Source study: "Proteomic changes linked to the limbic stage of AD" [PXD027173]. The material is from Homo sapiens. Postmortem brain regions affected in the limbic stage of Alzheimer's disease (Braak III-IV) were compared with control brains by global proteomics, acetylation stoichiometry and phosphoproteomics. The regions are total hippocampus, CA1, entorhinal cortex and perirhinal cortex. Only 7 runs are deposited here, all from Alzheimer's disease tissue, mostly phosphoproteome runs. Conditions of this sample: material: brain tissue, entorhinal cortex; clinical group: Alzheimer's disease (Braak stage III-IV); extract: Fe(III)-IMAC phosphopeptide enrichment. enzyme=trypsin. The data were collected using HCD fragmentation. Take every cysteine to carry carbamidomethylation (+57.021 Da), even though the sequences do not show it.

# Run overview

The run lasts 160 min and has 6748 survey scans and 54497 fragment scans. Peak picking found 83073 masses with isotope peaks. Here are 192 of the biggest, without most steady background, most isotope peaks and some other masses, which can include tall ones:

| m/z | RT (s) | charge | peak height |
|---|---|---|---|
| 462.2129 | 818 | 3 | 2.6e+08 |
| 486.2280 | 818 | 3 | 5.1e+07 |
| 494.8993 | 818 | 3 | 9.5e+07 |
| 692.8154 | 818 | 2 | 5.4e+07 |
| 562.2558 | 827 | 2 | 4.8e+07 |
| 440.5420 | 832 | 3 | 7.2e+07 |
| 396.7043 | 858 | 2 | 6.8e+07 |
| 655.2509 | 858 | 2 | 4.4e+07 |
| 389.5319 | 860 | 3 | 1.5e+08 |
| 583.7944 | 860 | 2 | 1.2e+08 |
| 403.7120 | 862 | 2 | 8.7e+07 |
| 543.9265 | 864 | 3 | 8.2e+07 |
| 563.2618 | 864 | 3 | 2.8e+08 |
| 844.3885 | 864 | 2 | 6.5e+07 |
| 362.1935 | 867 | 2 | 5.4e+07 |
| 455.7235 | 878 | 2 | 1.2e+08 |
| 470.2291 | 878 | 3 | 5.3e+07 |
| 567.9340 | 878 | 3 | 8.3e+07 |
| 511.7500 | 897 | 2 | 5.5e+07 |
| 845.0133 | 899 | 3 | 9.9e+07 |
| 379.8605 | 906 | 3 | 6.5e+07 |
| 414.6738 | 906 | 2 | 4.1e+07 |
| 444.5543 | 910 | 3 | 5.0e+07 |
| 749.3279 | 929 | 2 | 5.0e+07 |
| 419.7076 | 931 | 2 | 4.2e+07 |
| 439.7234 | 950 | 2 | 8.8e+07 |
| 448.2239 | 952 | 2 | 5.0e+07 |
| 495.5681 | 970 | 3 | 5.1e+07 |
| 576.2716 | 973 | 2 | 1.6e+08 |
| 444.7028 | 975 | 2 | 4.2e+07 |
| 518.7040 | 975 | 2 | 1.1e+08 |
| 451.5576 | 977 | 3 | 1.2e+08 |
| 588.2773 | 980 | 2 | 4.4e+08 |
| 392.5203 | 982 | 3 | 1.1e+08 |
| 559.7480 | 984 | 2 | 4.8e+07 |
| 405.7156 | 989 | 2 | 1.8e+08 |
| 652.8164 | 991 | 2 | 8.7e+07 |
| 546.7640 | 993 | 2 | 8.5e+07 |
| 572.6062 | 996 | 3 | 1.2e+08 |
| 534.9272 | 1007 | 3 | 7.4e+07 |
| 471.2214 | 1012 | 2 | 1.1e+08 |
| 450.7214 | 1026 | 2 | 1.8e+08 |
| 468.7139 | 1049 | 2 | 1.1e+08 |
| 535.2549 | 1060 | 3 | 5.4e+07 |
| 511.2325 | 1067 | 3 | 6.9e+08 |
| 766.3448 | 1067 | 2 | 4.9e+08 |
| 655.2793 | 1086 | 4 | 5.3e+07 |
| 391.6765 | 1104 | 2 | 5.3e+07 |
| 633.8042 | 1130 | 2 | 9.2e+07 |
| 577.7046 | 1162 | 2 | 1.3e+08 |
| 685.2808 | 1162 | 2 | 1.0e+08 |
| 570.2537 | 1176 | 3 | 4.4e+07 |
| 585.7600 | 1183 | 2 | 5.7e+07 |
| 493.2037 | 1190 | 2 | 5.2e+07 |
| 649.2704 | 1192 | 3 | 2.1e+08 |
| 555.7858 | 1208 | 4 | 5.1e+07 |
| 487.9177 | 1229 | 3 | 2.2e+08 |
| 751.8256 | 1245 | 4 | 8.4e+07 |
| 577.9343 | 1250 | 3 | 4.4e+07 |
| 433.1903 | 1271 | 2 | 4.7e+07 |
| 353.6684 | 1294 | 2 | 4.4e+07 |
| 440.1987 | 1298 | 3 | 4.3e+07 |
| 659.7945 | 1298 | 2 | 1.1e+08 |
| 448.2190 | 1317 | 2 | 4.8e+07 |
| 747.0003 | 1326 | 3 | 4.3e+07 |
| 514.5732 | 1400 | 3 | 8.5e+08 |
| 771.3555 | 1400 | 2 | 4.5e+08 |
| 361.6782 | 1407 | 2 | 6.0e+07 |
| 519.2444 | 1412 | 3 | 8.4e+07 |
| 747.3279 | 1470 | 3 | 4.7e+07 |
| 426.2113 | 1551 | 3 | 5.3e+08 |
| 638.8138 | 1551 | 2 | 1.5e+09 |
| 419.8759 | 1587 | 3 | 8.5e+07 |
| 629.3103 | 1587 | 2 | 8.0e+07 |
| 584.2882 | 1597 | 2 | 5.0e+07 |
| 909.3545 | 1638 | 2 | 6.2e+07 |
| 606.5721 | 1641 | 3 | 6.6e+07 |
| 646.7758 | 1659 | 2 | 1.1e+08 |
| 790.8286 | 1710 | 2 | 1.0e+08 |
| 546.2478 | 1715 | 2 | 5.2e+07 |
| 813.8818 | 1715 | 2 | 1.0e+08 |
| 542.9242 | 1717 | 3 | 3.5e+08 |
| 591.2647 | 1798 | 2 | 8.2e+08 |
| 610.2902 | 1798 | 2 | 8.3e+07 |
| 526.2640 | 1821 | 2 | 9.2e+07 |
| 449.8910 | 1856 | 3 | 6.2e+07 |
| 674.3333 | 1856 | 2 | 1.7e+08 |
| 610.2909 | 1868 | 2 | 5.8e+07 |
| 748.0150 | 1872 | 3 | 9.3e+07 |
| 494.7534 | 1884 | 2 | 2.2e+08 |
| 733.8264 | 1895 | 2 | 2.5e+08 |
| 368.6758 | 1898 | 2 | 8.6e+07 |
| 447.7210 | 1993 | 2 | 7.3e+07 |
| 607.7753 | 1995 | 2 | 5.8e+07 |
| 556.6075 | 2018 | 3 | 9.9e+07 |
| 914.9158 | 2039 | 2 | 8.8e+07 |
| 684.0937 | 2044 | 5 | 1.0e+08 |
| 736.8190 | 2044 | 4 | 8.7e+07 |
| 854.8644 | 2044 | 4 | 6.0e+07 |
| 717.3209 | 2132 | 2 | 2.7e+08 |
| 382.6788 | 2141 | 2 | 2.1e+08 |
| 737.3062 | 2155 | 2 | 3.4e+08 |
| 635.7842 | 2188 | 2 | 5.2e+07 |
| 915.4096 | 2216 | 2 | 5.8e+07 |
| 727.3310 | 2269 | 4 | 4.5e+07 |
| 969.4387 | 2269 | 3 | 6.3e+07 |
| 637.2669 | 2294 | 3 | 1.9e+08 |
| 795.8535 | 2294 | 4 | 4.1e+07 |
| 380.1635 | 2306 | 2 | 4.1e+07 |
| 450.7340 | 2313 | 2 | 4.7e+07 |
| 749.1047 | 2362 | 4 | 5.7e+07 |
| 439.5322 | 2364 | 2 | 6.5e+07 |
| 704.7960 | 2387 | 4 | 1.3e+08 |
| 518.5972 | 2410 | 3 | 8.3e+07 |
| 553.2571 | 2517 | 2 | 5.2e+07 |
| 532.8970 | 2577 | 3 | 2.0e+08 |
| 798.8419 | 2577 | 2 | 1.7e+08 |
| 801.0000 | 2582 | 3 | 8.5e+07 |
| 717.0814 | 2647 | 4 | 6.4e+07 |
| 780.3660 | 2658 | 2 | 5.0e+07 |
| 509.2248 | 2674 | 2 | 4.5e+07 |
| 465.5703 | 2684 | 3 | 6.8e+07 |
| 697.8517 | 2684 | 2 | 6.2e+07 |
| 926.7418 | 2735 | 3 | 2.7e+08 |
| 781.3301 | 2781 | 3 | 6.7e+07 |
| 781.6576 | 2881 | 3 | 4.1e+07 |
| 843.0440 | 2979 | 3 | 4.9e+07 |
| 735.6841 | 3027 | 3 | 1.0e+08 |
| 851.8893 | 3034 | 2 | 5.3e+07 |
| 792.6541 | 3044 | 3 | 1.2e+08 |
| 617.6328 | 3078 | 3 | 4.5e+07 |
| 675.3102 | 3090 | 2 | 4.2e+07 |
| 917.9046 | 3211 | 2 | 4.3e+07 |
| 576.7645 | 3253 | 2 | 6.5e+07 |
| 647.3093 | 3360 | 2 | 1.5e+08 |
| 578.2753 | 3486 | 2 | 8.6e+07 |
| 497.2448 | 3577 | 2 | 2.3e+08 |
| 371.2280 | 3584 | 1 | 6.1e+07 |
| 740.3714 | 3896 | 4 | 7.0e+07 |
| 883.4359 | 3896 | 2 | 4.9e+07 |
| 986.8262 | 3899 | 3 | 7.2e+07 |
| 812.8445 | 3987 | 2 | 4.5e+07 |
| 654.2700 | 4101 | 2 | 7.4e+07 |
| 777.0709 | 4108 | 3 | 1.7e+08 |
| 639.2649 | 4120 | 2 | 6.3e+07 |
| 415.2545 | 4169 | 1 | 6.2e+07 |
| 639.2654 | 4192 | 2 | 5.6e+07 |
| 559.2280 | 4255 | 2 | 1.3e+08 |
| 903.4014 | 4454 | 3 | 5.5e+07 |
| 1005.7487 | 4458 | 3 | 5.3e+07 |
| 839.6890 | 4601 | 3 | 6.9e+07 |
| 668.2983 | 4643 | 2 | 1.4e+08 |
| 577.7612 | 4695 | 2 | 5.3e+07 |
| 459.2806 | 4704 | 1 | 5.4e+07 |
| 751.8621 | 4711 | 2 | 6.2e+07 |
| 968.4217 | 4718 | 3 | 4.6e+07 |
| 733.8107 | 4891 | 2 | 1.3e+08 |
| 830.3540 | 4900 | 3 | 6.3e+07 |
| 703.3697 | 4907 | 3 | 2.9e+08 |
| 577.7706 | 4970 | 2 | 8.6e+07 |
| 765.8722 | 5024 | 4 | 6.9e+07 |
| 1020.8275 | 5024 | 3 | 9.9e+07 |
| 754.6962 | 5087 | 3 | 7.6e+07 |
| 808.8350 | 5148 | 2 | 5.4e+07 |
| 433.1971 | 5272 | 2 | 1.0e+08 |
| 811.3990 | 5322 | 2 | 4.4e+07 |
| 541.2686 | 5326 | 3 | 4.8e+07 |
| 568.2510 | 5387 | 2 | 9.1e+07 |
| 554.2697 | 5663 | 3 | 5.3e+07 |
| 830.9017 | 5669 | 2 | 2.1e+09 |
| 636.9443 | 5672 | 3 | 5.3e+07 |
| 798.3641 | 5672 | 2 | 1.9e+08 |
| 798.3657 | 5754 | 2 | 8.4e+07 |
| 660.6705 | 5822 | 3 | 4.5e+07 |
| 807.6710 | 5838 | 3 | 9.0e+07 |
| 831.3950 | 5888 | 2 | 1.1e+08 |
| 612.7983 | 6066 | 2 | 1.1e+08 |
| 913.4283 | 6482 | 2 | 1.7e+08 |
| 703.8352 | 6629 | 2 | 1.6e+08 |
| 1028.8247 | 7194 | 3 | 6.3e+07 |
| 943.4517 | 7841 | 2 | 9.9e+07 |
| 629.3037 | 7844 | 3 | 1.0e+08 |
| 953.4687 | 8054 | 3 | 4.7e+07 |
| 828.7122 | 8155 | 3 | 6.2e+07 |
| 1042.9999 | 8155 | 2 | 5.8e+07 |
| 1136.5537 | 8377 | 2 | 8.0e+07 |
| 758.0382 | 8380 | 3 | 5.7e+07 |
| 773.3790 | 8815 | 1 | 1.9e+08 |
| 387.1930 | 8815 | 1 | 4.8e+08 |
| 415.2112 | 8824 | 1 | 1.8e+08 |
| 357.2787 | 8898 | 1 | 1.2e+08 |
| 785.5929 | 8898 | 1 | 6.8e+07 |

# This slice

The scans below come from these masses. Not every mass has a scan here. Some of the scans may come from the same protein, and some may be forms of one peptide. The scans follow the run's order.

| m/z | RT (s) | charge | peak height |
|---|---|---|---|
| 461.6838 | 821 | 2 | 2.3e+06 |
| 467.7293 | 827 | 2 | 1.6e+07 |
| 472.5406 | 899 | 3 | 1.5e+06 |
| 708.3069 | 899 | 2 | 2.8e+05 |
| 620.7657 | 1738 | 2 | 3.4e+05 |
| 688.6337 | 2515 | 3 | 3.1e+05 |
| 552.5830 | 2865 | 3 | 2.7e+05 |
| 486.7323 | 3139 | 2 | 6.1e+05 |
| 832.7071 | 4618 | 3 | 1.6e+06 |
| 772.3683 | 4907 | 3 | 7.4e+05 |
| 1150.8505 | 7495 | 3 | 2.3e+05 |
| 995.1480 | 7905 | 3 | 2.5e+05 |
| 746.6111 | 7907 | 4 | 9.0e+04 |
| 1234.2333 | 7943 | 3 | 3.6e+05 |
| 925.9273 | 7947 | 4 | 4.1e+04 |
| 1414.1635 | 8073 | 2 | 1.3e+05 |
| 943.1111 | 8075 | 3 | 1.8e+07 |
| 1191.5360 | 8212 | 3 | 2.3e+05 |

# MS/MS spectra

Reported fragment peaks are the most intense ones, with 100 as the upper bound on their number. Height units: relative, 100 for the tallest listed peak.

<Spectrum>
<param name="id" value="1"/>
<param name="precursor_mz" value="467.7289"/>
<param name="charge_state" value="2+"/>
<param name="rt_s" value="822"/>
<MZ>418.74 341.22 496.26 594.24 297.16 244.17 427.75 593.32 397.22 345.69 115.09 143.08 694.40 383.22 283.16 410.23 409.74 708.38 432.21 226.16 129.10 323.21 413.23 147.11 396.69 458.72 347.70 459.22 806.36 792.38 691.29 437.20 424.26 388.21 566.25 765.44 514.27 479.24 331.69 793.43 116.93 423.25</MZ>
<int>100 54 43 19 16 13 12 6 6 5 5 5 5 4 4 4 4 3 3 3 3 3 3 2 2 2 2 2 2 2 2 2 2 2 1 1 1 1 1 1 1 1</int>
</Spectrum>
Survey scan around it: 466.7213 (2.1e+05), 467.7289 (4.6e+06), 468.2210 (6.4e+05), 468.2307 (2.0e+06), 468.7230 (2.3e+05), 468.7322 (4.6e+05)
Hits:
#1 AANRT(+79.97)PPK (secure, 99%)
Ions assigned: y1 at 147.11; y2 at 244.17; y3 at 341.22; y6 at 792.38; y6^2 at 396.69; y7^2 at 432.21; b2 at 143.08; b4 at 413.23; b5 at 594.24; b6 at 691.29; y1-H2O at 129.10; y2-H2O at 226.16; y3-H2O at 323.21; y4-H3PO4 at 424.26; y6-H3PO4 at 694.40; y6-H3PO4^2 at 347.70; y7-H3PO4 at 765.44; y7-H3PO4^2 at 383.22; b5-H3PO4 at 496.26; b6-H3PO4 at 593.32; b6-H3PO4^2 at 297.16; b7-H3PO4^2 at 345.69; a2 at 115.09; a5 at 566.25; precursor-H3PO4^2 at 418.74; precursor-H2O^2 at 458.72; precursor-NH3^2 at 459.22

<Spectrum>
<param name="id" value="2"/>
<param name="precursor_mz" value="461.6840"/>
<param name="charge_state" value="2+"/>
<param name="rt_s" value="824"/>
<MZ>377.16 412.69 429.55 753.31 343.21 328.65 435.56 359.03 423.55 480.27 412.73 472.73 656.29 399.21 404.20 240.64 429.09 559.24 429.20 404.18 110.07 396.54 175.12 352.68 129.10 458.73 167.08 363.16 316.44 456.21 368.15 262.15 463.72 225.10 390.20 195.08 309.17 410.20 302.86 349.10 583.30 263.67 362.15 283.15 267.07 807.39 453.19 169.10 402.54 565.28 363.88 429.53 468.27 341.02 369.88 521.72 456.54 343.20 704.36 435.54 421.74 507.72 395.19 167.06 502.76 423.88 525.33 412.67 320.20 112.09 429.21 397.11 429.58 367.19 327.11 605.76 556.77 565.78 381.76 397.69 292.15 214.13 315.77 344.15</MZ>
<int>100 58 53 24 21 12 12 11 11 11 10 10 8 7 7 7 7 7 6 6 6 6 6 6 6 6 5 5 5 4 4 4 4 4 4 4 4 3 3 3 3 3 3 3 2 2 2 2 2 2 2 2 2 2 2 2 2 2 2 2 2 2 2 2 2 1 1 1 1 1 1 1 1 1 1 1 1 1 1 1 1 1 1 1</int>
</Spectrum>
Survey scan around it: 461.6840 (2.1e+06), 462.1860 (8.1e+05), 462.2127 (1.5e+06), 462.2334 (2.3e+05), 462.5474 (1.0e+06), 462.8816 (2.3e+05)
Hits:
#1 VS(+79.97)PCHSR (secure, 99%)
Ions assigned: y1 at 175.12; y2 at 262.15; y3 at 399.21; y4 at 559.24; y5 at 656.29; y5^2 at 328.65; b2 at 267.07; y6-H3PO4^2 at 363.16; b2-H3PO4 at 169.10; precursor-H3PO4^2 at 412.69; imm(H) at 110.07; imm(R-NH3) at 112.09

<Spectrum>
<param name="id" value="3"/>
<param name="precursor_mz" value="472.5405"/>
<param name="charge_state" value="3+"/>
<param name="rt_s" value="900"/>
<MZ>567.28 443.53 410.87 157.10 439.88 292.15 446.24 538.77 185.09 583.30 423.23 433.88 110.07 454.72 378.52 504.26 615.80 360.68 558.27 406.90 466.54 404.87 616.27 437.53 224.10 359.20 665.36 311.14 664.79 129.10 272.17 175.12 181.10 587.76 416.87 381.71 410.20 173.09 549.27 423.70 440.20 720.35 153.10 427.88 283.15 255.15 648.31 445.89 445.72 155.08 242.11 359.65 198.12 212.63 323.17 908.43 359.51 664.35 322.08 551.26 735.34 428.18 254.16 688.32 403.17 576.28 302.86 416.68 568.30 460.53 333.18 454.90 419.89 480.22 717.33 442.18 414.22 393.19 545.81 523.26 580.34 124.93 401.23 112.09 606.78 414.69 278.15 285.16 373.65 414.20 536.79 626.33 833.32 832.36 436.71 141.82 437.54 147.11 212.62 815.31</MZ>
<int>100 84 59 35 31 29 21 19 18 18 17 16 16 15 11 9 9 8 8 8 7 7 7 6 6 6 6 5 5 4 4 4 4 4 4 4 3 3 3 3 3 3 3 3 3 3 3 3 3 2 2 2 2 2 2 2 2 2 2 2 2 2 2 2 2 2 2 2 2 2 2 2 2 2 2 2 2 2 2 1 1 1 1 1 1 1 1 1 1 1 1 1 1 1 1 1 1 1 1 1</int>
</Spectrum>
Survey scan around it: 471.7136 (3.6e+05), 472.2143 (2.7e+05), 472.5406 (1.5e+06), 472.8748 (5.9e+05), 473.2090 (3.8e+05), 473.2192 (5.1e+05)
Hits:
#1 SPGS(+79.97)VSTHHSSPR (secure, 99%)
Ions assigned: y1 at 175.12; y2 at 272.17; y3 at 359.20; y4 at 446.24; y5 at 583.30; y5^2 at 292.15; y6 at 720.35; y6^2 at 360.68; y8 at 908.43; y8^2 at 454.72; y9^2 at 504.26; y10^2 at 587.76; y11^2 at 616.27; y12^2 at 664.79; y12^3 at 443.53; b2 at 185.09; b3 at 242.11; b8 at 833.32; y2-H2O at 254.16; y2-NH3 at 255.15; y5-H2O^2 at 283.15; y8-H2O^2 at 445.72; y10-H3PO4^2 at 538.77; y11-H3PO4^2 at 567.28; y12-H3PO4^2 at 615.80; b3-H2O at 224.10; b4-H3PO4 at 311.14; b5-H3PO4 at 410.20; b8-H3PO4 at 735.34; b8-H2O at 815.31; b9-H3PO4^2 at 436.71; b10-H3PO4^2 at 480.22; a2 at 157.10; precursor-H3PO4^3 at 439.88; precursor-H2O^3 at 466.54; PG internal at 155.08; PGS(+79.97) internal at 322.08; imm(H) at 110.07; imm(R-NH3) at 112.09

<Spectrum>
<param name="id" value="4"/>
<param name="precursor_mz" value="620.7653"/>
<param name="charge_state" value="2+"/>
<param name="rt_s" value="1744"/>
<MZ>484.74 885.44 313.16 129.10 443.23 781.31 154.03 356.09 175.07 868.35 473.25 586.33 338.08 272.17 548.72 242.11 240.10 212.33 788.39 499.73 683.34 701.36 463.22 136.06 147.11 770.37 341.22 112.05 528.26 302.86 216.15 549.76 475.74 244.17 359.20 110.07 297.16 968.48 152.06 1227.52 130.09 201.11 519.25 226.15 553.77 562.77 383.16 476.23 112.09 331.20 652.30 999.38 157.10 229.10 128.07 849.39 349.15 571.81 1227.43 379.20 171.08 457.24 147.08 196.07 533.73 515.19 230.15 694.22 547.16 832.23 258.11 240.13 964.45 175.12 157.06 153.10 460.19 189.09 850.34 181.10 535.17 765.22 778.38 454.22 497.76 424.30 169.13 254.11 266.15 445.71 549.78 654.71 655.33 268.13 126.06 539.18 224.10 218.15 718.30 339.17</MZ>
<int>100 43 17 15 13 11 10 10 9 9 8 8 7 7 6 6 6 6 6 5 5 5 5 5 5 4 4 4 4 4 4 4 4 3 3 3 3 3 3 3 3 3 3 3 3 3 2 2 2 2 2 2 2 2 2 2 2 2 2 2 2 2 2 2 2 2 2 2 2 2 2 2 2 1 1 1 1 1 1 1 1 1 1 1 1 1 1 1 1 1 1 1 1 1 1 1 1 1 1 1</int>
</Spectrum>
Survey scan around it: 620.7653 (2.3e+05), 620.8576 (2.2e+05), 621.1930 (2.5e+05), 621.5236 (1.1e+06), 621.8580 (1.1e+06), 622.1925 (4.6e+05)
Hits:
#1 SST(+79.97)PSDINSPR (secure, 99%)
Ions assigned: y1 at 175.12; y2 at 272.17; y3 at 359.20; y4 at 473.25; y5 at 586.33; y6 at 701.36; y7 at 788.39; y8 at 885.44; y8^2 at 443.23; y9^2 at 533.73; b2 at 175.07; b3 at 356.09; y9-H3PO4 at 968.48; y9-H3PO4^2 at 484.74; y10-H3PO4^2 at 528.26; b2-H2O at 157.06; b3-H3PO4 at 258.11; b3-H2O at 338.08; a2 at 147.08; imm(R-NH3) at 112.09

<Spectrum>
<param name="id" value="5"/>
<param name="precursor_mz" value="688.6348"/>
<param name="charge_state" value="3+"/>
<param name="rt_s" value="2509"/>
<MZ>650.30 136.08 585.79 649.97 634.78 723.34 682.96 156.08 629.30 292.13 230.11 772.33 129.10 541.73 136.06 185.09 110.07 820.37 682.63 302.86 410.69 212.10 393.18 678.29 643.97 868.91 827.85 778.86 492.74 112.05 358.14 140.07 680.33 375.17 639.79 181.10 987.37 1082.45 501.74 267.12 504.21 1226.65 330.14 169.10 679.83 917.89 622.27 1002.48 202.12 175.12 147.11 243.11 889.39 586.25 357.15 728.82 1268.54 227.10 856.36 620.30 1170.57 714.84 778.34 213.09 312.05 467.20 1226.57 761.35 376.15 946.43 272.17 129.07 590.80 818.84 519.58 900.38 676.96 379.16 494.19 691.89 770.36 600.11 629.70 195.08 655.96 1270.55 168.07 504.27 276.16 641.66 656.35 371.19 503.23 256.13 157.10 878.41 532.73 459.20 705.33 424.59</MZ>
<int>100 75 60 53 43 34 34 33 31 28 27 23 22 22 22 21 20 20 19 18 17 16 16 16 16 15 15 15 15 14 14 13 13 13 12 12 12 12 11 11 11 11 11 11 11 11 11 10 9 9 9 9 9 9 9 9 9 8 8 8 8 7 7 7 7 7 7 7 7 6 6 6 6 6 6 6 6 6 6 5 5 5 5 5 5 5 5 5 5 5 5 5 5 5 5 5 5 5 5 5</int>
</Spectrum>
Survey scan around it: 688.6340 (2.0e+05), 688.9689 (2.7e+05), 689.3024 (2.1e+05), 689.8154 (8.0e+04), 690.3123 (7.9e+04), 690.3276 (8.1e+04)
Hits:
#1 QTYQSTSPALS(+79.97)PTHQNSH (secure, 99%)
Ions assigned: y1 at 156.08; y2 at 243.11; y3 at 357.15; y5 at 622.27; y7 at 820.37; y7^2 at 410.69; y8 at 987.37; y8^2 at 494.19; y10^2 at 586.25; y11 at 1268.54; y11^2 at 634.78; y12^2 at 678.29; y13^2 at 728.82; y14^2 at 772.33; y16^2 at 917.89; b2 at 230.11; b3 at 393.18; y4-H2O at 467.20; y8-H3PO4 at 889.39; y9-H3PO4 at 1002.48; y9-H2O at 1082.45; y9-H3PO4^2 at 501.74; y11-H3PO4 at 1170.57; y11-H3PO4^2 at 585.79; y12-H3PO4^2 at 629.30; y13-H3PO4^2 at 679.83; y14-H3PO4^2 at 723.34; y15-NH3^2 at 827.85; y16-H3PO4^2 at 868.91; b2-H2O at 212.10; b2-NH3 at 213.09; b3-H2O at 375.17; b3-NH3 at 376.15; b4-H2O at 503.23; b4-NH3 at 504.21; b7-H2O at 778.34; b9-H2O at 946.43; a2 at 202.12; precursor-H2O^3 at 682.63; precursor-NH3^3 at 682.96; SP-CO internal at 157.10; PA internal at 169.10; SP internal at 185.09; SPA internal at 256.13; YQ internal at 292.13; YQS internal at 379.16; imm(H) at 110.07; imm(Y) at 136.08; y13-H3PO4^2 iso1 at 680.33

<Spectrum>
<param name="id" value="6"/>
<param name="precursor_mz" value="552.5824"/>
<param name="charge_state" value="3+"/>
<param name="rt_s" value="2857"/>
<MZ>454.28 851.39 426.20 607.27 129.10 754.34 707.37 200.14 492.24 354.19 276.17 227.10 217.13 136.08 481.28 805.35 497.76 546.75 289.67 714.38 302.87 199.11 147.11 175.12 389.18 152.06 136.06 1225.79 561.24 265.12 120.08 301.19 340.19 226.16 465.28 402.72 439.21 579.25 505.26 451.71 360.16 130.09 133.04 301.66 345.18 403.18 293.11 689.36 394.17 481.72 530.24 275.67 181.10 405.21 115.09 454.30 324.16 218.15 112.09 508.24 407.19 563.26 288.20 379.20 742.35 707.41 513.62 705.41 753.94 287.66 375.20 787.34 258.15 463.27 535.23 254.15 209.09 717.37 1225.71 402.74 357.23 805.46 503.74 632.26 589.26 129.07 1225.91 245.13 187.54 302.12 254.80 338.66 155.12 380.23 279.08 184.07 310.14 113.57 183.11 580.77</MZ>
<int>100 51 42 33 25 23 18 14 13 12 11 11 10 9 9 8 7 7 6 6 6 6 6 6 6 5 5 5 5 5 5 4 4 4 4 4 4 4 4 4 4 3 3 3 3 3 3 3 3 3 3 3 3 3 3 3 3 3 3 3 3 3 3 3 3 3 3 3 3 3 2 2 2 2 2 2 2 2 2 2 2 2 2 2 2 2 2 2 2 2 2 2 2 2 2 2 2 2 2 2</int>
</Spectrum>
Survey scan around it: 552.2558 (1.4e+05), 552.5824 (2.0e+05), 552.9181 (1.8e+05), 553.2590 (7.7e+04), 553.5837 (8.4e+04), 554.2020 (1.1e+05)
Hits:
#1 AKTPT(+79.97)PEPFDSETR (probable, 95%)
Ions assigned: y1 at 175.12; y2 at 276.17; y3 at 405.21; y4 at 492.24; y5 at 607.27; y6 at 754.34; y7 at 851.39; y7^2 at 426.20; b2 at 200.14; b3 at 301.19; b5 at 579.25; b6^2 at 338.66; b7 at 805.35; b7^2 at 403.18; b8^2 at 451.71; y5-H2O at 589.26; y9-H2O^2 at 530.24; y10-H3PO4^2 at 580.77; b4-H2O at 380.23; b5-H3PO4 at 481.28; b5-H2O at 561.24; b6-H3PO4^2 at 289.67; b7-H3PO4 at 707.37; b7-H2O at 787.34; b7-H3PO4^2 at 354.19; b7-H2O^2 at 394.17; b8-H3PO4^2 at 402.72; TP-H2O internal at 181.10; TP internal at 199.11; PE-H2O internal at 209.09; PF-CO internal at 217.13; PE internal at 227.10; PF internal at 245.13; PT(+79.97) internal at 279.08; PEP internal at 324.16; PFD internal at 360.16; imm(R-NH3) at 112.09; imm(F) at 120.08

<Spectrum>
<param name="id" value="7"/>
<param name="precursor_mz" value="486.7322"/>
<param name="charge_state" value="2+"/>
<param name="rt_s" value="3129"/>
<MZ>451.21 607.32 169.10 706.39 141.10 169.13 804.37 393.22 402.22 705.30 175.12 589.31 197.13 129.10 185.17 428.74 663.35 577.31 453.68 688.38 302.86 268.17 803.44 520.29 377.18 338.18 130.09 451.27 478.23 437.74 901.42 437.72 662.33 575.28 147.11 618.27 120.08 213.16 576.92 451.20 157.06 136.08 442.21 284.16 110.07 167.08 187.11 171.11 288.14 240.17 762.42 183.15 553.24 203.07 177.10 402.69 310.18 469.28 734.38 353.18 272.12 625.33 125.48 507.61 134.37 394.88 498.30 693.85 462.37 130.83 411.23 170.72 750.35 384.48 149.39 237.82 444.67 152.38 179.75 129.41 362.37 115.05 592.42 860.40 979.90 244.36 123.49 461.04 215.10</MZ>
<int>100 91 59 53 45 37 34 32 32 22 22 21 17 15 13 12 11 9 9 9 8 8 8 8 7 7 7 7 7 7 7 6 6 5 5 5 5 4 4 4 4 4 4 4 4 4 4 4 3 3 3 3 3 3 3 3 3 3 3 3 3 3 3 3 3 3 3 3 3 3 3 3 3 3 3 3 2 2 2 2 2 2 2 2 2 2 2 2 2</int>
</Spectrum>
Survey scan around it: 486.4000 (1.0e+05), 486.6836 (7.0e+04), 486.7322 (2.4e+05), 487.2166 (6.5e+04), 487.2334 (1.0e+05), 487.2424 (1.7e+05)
Hits:
#1 APVSS(+79.97)LYR (secure, 98%)
Ions assigned: y1 at 175.12; y2 at 338.18; y3 at 451.27; y4 at 618.27; y5 at 705.30; y6 at 804.37; y6^2 at 402.69; y7 at 901.42; y7^2 at 451.21; b2 at 169.10; b3 at 268.17; y4-H3PO4 at 520.29; y5-H3PO4 at 607.32; y6-H3PO4 at 706.39; y7-H3PO4 at 803.44; y7-H3PO4^2 at 402.22; y7-H2O^2 at 442.21; a2 at 141.10; a3 at 240.17; precursor-H3PO4^2 at 437.74; PV-CO internal at 169.13; VS internal at 187.11; PV internal at 197.13; PVS internal at 284.16; imm(Y) at 136.08

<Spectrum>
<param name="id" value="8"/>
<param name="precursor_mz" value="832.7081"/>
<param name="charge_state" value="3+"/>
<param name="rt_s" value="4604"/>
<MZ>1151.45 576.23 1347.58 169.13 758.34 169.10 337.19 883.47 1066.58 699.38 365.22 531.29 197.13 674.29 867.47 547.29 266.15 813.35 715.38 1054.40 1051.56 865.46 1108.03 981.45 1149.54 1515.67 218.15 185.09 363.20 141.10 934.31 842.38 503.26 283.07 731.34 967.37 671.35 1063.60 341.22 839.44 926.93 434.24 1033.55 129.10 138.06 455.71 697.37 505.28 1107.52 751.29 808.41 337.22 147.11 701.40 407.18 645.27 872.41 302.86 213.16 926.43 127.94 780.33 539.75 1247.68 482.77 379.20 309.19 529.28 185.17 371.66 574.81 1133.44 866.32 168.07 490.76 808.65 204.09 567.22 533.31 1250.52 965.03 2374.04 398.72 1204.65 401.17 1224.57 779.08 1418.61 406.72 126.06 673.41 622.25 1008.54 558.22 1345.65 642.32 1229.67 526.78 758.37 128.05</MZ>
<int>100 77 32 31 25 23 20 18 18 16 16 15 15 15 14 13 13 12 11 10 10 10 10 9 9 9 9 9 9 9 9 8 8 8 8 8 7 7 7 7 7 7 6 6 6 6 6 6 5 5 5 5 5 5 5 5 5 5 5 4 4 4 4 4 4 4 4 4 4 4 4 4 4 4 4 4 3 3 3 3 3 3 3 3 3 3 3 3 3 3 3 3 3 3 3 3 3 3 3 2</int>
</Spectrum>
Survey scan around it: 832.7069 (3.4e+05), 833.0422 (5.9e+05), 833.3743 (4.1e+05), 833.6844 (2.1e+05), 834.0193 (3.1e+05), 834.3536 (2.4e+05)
Hits:
#1 T(+79.97)TPPPAPAPAPAPVPSTDECEDAK (uncertain, 60%)
#2 TT(+79.97)PPPAPAPAPAPVPSTDECEDAK (outside chance, 35%)
The peaks do not settle the modification site.
Ions assigned (first sequence): y1 at 147.11; y2 at 218.15; y5 at 622.25; y6 at 751.29; y7 at 866.32; y8 at 967.37; y9 at 1054.40; y10 at 1151.45; y10^2 at 576.23; y11 at 1250.52; y12 at 1347.58; y12^2 at 674.29; y13 at 1418.61; y14 at 1515.67; y14^2 at 758.34; y16^2 at 842.38; y18^2 at 926.43; y22^2 at 1107.52; b2 at 283.07; b6 at 645.27; b8 at 813.35; b10 at 981.45; b12 at 1149.54; b14 at 1345.65; y1-H2O at 129.10; y10-H2O at 1133.44; y10-H2O^2 at 567.22; b2-H3PO4 at 185.09; b4-H3PO4 at 379.20; b6-H3PO4 at 547.29; b8-H3PO4 at 715.38; b10-H3PO4 at 883.47; b12-H3PO4 at 1051.56; b14-H3PO4 at 1247.68; PA-CO internal at 141.10; PA internal at 169.10; PV-CO internal at 169.13; PV internal at 197.13; PPA internal at 266.15; PAPA internal at 337.19; PPPA internal at 363.20; PAPV internal at 365.22; PSTD internal at 401.17; PPAPA internal at 434.24; PAPAPA internal at 505.28; PPPAPA internal at 531.29; PAPAPV internal at 533.31; y18^2 iso1 at 926.93; y22^2 iso1 at 1108.03

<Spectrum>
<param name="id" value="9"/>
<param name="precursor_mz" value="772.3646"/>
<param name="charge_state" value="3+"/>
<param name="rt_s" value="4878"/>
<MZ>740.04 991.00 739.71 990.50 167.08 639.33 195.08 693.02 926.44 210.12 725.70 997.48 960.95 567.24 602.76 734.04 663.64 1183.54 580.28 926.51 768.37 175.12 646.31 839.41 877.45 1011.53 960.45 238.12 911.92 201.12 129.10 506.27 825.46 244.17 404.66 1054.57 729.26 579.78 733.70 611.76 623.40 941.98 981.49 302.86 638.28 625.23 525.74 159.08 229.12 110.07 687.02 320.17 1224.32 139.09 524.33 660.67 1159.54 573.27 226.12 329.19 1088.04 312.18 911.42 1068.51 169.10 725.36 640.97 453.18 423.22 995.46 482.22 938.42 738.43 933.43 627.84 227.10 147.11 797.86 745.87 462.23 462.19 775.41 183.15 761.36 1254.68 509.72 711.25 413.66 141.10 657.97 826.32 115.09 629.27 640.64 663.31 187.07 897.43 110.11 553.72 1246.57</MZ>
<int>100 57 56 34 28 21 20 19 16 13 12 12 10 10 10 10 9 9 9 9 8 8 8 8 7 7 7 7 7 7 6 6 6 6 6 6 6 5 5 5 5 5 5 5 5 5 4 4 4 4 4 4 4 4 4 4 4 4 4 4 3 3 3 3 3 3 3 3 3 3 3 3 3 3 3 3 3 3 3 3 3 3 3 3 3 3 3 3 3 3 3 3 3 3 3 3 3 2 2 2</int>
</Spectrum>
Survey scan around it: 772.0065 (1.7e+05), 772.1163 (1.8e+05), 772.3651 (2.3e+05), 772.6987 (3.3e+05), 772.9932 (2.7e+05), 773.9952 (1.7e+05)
Hits:
#1 AS(+79.97)PPEGFASHSLQTSDVVIHR (secure, 99%)
Ions assigned: y1 at 175.12; y2 at 312.18; y4 at 524.33; y5 at 623.40; y6 at 738.43; y7 at 825.46; y8 at 926.51; y9 at 1054.57; y11 at 1254.68; y11^2 at 627.84; y14^2 at 775.41; y16^2 at 877.45; y17^2 at 941.98; y18^2 at 990.50; y18^3 at 660.67; y19^3 at 693.02; y18-H2O^2 at 981.49; b3-H3PO4 at 238.12; b10-H3PO4^2 at 482.22; b11-H3PO4^2 at 525.74; b13-H3PO4^2 at 646.31; b16-H3PO4^2 at 797.86; precursor-H3PO4^3 at 739.71; imm(H) at 110.07; precursor-H3PO4^3 iso1 at 740.04; y18^2 iso1 at 991.00

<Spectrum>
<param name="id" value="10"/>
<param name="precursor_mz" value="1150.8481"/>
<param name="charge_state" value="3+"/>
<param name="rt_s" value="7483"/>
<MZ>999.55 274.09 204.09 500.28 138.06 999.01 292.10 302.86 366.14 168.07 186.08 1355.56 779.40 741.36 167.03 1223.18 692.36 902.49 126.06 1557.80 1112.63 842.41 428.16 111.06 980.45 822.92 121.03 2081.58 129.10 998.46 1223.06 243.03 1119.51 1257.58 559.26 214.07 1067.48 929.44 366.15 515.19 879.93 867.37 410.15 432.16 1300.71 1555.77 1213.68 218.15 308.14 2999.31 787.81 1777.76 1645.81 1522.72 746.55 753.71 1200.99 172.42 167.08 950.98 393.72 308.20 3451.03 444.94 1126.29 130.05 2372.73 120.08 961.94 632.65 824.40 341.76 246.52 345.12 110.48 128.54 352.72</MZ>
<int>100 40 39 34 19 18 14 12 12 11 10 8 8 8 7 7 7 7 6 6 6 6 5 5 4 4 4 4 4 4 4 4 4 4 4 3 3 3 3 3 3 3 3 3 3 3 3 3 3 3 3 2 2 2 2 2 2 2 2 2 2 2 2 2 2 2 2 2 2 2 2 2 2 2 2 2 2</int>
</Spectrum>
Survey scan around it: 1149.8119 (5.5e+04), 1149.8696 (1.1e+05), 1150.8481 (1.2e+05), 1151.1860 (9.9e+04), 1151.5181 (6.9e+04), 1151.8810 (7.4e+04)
Hits:
#1 IS(+79.97)PCSTLTSSTAS(+79.97)PPASSPCSTLPPISTNATAK as its M+1 isotope (uncertain, 45%)
#2 ISPCS(+79.97)TLTSSTAS(+79.97)PPASSPCSTLPPISTNATAK as its M+1 isotope (outside chance, 10%)
#3 IS(+79.97)PCSTLTSS(+79.97)TASPPASSPCSTLPPISTNATAK as its M+1 isotope (outside chance, 10%)
The peaks do not settle the modification site.
Ions assigned (first sequence): y2 at 218.15; y7 at 692.36; y9 at 902.49; y10 at 999.55; y10^2 at 500.28; y11 at 1112.63; y12 at 1213.68; y13 at 1300.71; y15 at 1557.80; y15^2 at 779.40; y16^2 at 822.92; y20^2 at 999.01; y1-H2O at 129.10; b7-H3PO4 at 741.36; b8-H3PO4 at 842.41; b9-H3PO4 at 929.44; b13-H3PO4 at 1355.56; LPP internal at 308.20; PCS internal at 345.12; SSPC internal at 432.16; PCSTL internal at 559.26

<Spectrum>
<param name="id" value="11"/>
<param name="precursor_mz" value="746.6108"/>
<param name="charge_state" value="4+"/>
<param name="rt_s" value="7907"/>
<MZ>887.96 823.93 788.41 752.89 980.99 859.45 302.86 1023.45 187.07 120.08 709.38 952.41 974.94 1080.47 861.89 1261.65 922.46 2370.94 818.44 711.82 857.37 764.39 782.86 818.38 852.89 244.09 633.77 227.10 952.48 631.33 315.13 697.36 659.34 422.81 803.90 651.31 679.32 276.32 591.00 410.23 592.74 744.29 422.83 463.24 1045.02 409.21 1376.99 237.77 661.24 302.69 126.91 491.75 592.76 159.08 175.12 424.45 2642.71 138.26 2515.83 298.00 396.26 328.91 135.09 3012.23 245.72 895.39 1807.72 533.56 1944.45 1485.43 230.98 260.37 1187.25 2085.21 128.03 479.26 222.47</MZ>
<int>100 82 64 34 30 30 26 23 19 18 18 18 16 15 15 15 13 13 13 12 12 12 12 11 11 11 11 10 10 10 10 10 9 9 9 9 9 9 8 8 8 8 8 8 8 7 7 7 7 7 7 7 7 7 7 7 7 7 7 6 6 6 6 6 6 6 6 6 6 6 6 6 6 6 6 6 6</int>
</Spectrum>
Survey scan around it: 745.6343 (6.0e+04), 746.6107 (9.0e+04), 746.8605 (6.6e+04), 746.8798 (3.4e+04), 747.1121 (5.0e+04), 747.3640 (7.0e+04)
Hits:
#1 RLS(+79.97)LESEGAGEGAAASPELSALEEAFRR (probable, 85%)
Ions assigned: y1 at 175.12; y12^2 at 709.38; y13^2 at 752.89; y14^2 at 788.41; y15^2 at 823.93; y16^2 at 859.45; y17^2 at 887.96; y18^2 at 952.48; y19^2 at 980.99; y21^2 at 1045.02; b5 at 679.32; b7 at 895.39; b8 at 952.41; b9 at 1023.45; b10 at 1080.47; b12^2 at 633.77; b9-H3PO4^2 at 463.24; b10-H3PO4^2 at 491.75; AS internal at 159.08; EG internal at 187.07; PE internal at 227.10; GEG internal at 244.09; EGAG internal at 315.13; imm(F) at 120.08

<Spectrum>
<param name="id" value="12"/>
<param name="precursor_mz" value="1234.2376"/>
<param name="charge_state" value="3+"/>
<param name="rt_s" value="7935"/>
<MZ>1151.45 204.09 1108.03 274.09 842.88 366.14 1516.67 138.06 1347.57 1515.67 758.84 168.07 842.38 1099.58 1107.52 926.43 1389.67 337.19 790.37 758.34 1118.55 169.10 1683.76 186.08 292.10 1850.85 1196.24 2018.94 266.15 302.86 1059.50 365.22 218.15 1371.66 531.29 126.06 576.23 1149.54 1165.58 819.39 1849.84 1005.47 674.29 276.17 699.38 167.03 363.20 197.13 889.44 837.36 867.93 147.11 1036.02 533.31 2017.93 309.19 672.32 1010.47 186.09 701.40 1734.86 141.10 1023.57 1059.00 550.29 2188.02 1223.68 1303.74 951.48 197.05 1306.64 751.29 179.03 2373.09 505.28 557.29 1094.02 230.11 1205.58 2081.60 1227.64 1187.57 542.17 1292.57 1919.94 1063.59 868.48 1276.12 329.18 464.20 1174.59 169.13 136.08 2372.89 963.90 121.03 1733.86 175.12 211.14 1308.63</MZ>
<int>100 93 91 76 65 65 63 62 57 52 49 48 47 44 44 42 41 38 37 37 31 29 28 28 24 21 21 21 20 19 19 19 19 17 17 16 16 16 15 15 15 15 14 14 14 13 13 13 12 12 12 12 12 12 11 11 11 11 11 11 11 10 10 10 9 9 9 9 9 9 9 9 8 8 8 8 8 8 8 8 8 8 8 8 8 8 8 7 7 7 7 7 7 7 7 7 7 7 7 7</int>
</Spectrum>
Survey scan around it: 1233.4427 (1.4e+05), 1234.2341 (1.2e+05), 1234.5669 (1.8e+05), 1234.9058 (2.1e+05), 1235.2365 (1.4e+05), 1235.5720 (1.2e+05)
Hits:
#1 KAEDLDFWLSTT(+79.97)PPPAPAPAPAPVPSTDECEDAK (probable, 90%)
Ions assigned: y1 at 147.11; y2 at 218.15; y6 at 751.29; y10 at 1151.45; y10^2 at 576.23; y12 at 1347.57; y12^2 at 674.29; y14 at 1515.67; y14^2 at 758.34; y16 at 1683.76; y16^2 at 842.38; y18^2 at 926.43; y20^2 at 1010.47; y21^2 at 1059.00; y22^2 at 1107.52; b3 at 329.18; b5 at 557.29; b6 at 672.32; b7 at 819.39; b8 at 1005.47; b9 at 1118.55; b10 at 1205.58; b11 at 1306.64; b16 at 1849.84; b18 at 2017.93; b10-H2O at 1187.57; b12-H3PO4 at 1389.67; precursor^2 at 1850.85; PPA internal at 266.15; PAPA internal at 337.19; PPPA internal at 363.20; PAPV internal at 365.22; PAPAPA internal at 505.28; PPPAPA internal at 531.29; PAPAPV internal at 533.31; y14^2 iso1 at 758.84; y16^2 iso1 at 842.88; y21^2 iso1 at 1059.50; y22^2 iso1 at 1108.03; y14 iso1 at 1516.67; b18 iso1 at 2018.94

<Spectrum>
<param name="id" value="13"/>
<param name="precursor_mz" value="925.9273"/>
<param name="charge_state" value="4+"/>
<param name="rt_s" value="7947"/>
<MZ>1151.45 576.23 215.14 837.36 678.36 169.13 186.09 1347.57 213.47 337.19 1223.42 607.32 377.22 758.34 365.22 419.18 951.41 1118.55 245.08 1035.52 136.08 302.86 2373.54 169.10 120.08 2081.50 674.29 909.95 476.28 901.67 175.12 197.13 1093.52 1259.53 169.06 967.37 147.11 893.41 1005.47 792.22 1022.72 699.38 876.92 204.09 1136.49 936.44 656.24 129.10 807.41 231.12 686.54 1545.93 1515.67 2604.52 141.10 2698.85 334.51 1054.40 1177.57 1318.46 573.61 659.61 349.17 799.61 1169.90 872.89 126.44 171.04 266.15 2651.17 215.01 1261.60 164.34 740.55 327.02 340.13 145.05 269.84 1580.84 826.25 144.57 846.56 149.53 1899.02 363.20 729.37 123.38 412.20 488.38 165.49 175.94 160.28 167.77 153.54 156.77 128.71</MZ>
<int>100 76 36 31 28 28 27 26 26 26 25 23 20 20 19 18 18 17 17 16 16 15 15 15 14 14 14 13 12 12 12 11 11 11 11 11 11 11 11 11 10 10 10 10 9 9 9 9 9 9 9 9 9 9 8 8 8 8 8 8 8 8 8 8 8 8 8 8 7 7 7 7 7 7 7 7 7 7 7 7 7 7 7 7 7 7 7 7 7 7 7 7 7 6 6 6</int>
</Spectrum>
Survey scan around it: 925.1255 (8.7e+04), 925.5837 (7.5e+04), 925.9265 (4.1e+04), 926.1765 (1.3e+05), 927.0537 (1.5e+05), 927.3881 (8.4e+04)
Hits:
#1 KAEDLDFWLSTT(+79.97)PPPAPAPAPAPVPSTDECEDAK (uncertain, 40%)
#2 KAEDLDFWLS(+79.97)TTPPPAPAPAPAPVPSTDECEDAK (outside chance, 10%)
#3 KAEDLDFWLST(+79.97)TPPPAPAPAPAPVPSTDECEDAK (outside chance, 10%)
The peaks do not settle the modification site.
Ions assigned (first sequence): y1 at 147.11; y8 at 967.37; y9 at 1054.40; y10 at 1151.45; y10^2 at 576.23; y12 at 1347.57; y12^2 at 674.29; y14 at 1515.67; y14^2 at 758.34; b8 at 1005.47; b9 at 1118.55; b20^2 at 1093.52; b22^2 at 1177.57; y1-H2O at 129.10; PPA internal at 266.15; PAPA internal at 337.19; PPPA internal at 363.20; PAPV internal at 365.22; imm(F) at 120.08

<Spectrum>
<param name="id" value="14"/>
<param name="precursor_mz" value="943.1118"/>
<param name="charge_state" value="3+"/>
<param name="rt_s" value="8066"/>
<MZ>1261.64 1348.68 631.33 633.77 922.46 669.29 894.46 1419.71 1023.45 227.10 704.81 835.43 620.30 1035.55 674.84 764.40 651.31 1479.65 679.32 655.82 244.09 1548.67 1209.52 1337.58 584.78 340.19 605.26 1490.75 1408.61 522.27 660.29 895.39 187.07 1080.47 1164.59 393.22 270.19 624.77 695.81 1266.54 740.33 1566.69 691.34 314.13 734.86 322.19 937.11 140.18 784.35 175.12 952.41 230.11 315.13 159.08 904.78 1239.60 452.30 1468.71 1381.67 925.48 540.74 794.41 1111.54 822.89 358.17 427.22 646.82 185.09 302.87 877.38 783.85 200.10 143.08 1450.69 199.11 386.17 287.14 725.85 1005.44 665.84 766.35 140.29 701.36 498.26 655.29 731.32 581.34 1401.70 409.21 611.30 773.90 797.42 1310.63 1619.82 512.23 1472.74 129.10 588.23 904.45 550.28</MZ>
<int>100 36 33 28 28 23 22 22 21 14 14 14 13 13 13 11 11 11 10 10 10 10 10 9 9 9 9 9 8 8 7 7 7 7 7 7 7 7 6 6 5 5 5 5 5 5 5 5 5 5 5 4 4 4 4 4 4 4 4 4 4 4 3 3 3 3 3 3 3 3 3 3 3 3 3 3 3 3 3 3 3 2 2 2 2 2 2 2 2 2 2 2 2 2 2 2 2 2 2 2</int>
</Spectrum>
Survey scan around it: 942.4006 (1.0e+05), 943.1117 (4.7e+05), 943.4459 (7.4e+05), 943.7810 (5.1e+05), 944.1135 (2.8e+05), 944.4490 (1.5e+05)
Against scan 11, this peptide measures about 156.10 Da lighter. Recurring here: scan 11's b5, b7, b8, b9, b10, b12^2 and y1. Moved by the same mass, divided by the ion's charge: scan 11's y12^2 to 631.33 (y11^2 here), y13^2 to 674.84 (y12^2 here).
Hits:
#1 RLS(+79.97)LESEGAGEGAAASPELSALEEAFR (secure, 99%)
Ions assigned: y1 at 175.12; y2 at 322.19; y3 at 393.22; y4 at 522.27; y5 at 651.31; y6 at 764.40; y7 at 835.43; y8 at 922.46; y9 at 1035.55; y10 at 1164.59; y11 at 1261.64; y11^2 at 631.33; y12 at 1348.68; y12^2 at 674.84; y13 at 1419.71; y14 at 1490.75; b2 at 270.19; b4 at 550.28; b5 at 679.32; b6 at 766.35; b7 at 895.39; b8 at 952.41; b9 at 1023.45; b9^2 at 512.23; b10 at 1080.47; b10^2 at 540.74; b11 at 1209.52; b11^2 at 605.26; b12 at 1266.54; b12^2 at 633.77; b13 at 1337.58; b13^2 at 669.29; b14 at 1408.61; b14^2 at 704.81; b15 at 1479.65; b15^2 at 740.33; b16 at 1566.69; b16^2 at 783.85; y8-H2O at 904.45; y12-H2O^2 at 665.84; y13-H2O at 1401.70; y13-H2O^2 at 701.36; y14-H2O at 1472.74; b4-H3PO4 at 452.30; b5-H3PO4 at 581.34; b7-H3PO4 at 797.42; b7-H2O at 877.38; b9-H3PO4 at 925.48; b9-H2O at 1005.44; b11-H3PO4 at 1111.54; b12-H3PO4^2 at 584.78; b12-H2O^2 at 624.77; b13-H3PO4 at 1239.60; b13-H3PO4^2 at 620.30; b13-H2O^2 at 660.29; b14-H3PO4 at 1310.63; b14-H3PO4^2 at 655.82; b14-H2O^2 at 695.81; b15-H3PO4 at 1381.67; b15-H3PO4^2 at 691.34; b15-H2O^2 at 731.32; b16-H3PO4 at 1468.71; b16-H2O at 1548.67; b16-H3PO4^2 at 734.86; precursor-H2O^3 at 937.11; AA internal at 143.08; AS internal at 159.08; SP internal at 185.09; EG internal at 187.07; PE-CO internal at 199.11; GAA internal at 200.10; PE internal at 227.10; AAS internal at 230.11; GEG internal at 244.09; SPE internal at 314.13; EGAG internal at 315.13; PEL internal at 340.19; SPEL internal at 427.22; PELSA internal at 498.26; b16^2 iso1 at 784.35

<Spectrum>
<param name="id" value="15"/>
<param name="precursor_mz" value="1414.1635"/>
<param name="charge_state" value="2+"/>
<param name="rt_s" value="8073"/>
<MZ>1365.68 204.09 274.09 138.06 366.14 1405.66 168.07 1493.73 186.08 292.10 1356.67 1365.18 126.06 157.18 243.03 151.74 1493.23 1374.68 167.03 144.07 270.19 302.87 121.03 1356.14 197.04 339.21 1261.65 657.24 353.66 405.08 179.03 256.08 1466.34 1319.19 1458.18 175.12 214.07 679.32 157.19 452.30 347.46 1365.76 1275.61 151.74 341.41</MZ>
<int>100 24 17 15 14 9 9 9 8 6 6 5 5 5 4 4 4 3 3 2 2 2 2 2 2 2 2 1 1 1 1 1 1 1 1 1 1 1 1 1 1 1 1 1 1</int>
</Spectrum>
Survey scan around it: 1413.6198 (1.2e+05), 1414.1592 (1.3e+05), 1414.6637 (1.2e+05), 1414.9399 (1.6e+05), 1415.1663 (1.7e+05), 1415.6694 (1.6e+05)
Same neutral mass as scan 14, at another charge and at about the same time. Recurring here: that scan's b2, b5, y1 and y11.
Hits:
#1 RLS(+79.97)LESEGAGEGAAASPELSALEEAFR (uncertain, 55%)
#2 RLSLESEGAGEGAAAS(+79.97)PELSALEEAFR (outside chance, 5%)
The peaks do not settle the modification site.
Ions assigned (first sequence): y1 at 175.12; y11 at 1261.65; b2 at 270.19; b5 at 679.32; b3-H3PO4 at 339.21; b4-H3PO4 at 452.30; precursor-H3PO4^2 at 1365.18; precursor-NH3^2 at 1405.66

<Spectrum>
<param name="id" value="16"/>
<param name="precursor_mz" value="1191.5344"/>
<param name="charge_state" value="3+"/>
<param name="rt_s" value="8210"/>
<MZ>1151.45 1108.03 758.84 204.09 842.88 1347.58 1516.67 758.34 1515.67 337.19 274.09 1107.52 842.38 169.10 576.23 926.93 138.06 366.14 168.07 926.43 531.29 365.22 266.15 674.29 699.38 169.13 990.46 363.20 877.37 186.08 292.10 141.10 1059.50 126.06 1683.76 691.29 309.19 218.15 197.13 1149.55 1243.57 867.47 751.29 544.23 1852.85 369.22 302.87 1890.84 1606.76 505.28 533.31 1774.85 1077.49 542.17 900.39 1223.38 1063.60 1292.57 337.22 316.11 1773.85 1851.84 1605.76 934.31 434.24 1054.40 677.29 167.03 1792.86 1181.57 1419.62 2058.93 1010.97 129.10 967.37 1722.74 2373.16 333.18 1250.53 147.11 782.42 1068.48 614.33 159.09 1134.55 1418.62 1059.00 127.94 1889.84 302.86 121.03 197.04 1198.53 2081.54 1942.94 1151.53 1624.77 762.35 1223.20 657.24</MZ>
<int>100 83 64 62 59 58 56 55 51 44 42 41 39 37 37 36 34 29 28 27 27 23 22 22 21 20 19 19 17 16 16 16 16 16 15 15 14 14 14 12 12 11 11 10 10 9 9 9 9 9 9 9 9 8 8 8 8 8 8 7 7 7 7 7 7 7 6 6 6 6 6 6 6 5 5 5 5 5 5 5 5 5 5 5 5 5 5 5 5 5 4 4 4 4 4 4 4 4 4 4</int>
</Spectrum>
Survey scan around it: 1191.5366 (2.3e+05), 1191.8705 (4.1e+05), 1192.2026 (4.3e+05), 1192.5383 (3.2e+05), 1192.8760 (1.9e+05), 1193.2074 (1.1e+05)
Relative to scan 12, this peptide measures about 128.11 Da lighter. Shared peaks include scan 12's y12^2, y14, y14^2, y16, y16^2, y18^2, y21^2 and y22^2. Shifted by that mass: that scan's b7 to 691.29 (b6 here), b8 to 877.37 (b7 here), b9 to 990.46 (b8 here), b10 to 1077.49 (b9 here), b18 to 1889.84 (b17 here).
Hits:
#1 AEDLDFWLSTT(+79.97)PPPAPAPAPAPVPSTDECEDAK (favoured, 75%)
#2 AEDLDFWLST(+79.97)TPPPAPAPAPAPVPSTDECEDAK (outside chance, 15%)
#3 AEDLDFWLS(+79.97)TTPPPAPAPAPAPVPSTDECEDAK (outside chance, 5%)
The peaks do not settle the modification site.
Ions assigned (first sequence): y1 at 147.11; y2 at 218.15; y3 at 333.18; y6 at 751.29; y8 at 967.37; y9 at 1054.40; y10 at 1151.45; y10^2 at 576.23; y11 at 1250.53; y12 at 1347.58; y12^2 at 674.29; y13 at 1418.62; y14 at 1515.67; y14^2 at 758.34; y16 at 1683.76; y16^2 at 842.38; y18 at 1851.84; y18^2 at 926.43; y21^2 at 1059.00; y22^2 at 1107.52; b3 at 316.11; b5 at 544.23; b6 at 691.29; b7 at 877.37; b8 at 990.46; b9 at 1077.49; b17 at 1889.84; y1-H2O at 129.10; PPA internal at 266.15; PAPA internal at 337.19; PPPA internal at 363.20; PAPV internal at 365.22; PPAPA internal at 434.24; PAPAPA internal at 505.28; PPPAPA internal at 531.29; PAPAPV internal at 533.31; imm(W) at 159.09; y14^2 iso1 at 758.84; y16^2 iso1 at 842.88; y18^2 iso1 at 926.93; y22^2 iso1 at 1108.03; y13 iso1 at 1419.62; y14 iso1 at 1516.67; y18 iso1 at 1852.85; b17 iso1 at 1890.84

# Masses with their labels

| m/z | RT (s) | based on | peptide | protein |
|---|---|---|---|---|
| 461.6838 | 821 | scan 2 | VS(+79.97)PCHSR | KAZN |
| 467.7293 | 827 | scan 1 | AANRT(+79.97)PPK | TPPP |
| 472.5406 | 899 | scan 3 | SPGS(+79.97)VSTHHSSPR | MAGI2 |
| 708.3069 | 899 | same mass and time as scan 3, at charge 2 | SPGS(+79.97)VSTHHSSPR | MAGI2 |
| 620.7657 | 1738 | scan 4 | SST(+79.97)PSDINSPR | KAZN |
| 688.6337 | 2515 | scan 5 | QTYQSTSPALS(+79.97)PTHQNSH | TANC2 |
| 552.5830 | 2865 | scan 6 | AKTPT(+79.97)PEPFDSETR | NRBP2 |
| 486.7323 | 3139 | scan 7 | APVSS(+79.97)LYR | PCDHGC3 |
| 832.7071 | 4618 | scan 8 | T(+79.97)TPPPAPAPAPAPVPSTDECEDAK (site uncertain) | AP3D1 |
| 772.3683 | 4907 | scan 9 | AS(+79.97)PPEGFASHSLQTSDVVIHR | MAGI2 |
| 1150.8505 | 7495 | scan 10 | IS(+79.97)PCSTLTSSTAS(+79.97)PPASSPCSTLPPISTNATAK as its M+1 isotope (only a guess) | TANC2, if the peptide is right |
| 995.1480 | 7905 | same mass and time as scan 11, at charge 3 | RLS(+79.97)LESEGAGEGAAASPELSALEEAFRR | TPPP |
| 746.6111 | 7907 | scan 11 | RLS(+79.97)LESEGAGEGAAASPELSALEEAFRR | TPPP |
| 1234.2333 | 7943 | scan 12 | KAEDLDFWLSTT(+79.97)PPPAPAPAPAPVPSTDECEDAK | AP3D1 |
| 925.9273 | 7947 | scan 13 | KAEDLDFWLSTT(+79.97)PPPAPAPAPAPVPSTDECEDAK (only a guess) | AP3D1, if the peptide is right |
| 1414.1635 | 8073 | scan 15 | RLS(+79.97)LESEGAGEGAAASPELSALEEAFR (uncertain) | TPPP, if the peptide is right |
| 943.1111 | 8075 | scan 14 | RLS(+79.97)LESEGAGEGAAASPELSALEEAFR | TPPP |
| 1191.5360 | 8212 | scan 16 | AEDLDFWLSTT(+79.97)PPPAPAPAPAPVPSTDECEDAK (site uncertain) | AP3D1 |

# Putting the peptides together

- Scans 1, 11 and 14: 3 peptides of Tubulin polymerization-promoting protein (TPPP, O94811). These scans cover residues 10-17 and 30-57 of its 219 residues. Scan 15 may belong here too.
- Scans 2 and 4: 2 peptides of Kazrin (KAZN, Q674X7). These scans cover residues 309-315 and 331-341 of its 775 residues.
- Scans 3 and 9: 2 peptides of Membrane-associated guanylate kinase, WW and PDZ domain-containing protein 2 (MAGI2, Q86UL8). These scans cover residues 875-887 and 905-925 of its 1455 residues.
- Scans 8, 12 and 16: 3 peptides of Isoform 2 of AP-3 complex subunit delta-1 (AP3D1, O14617-2). These scans cover residues 776-809 of its 1112 residues. Scan 13 may belong here too.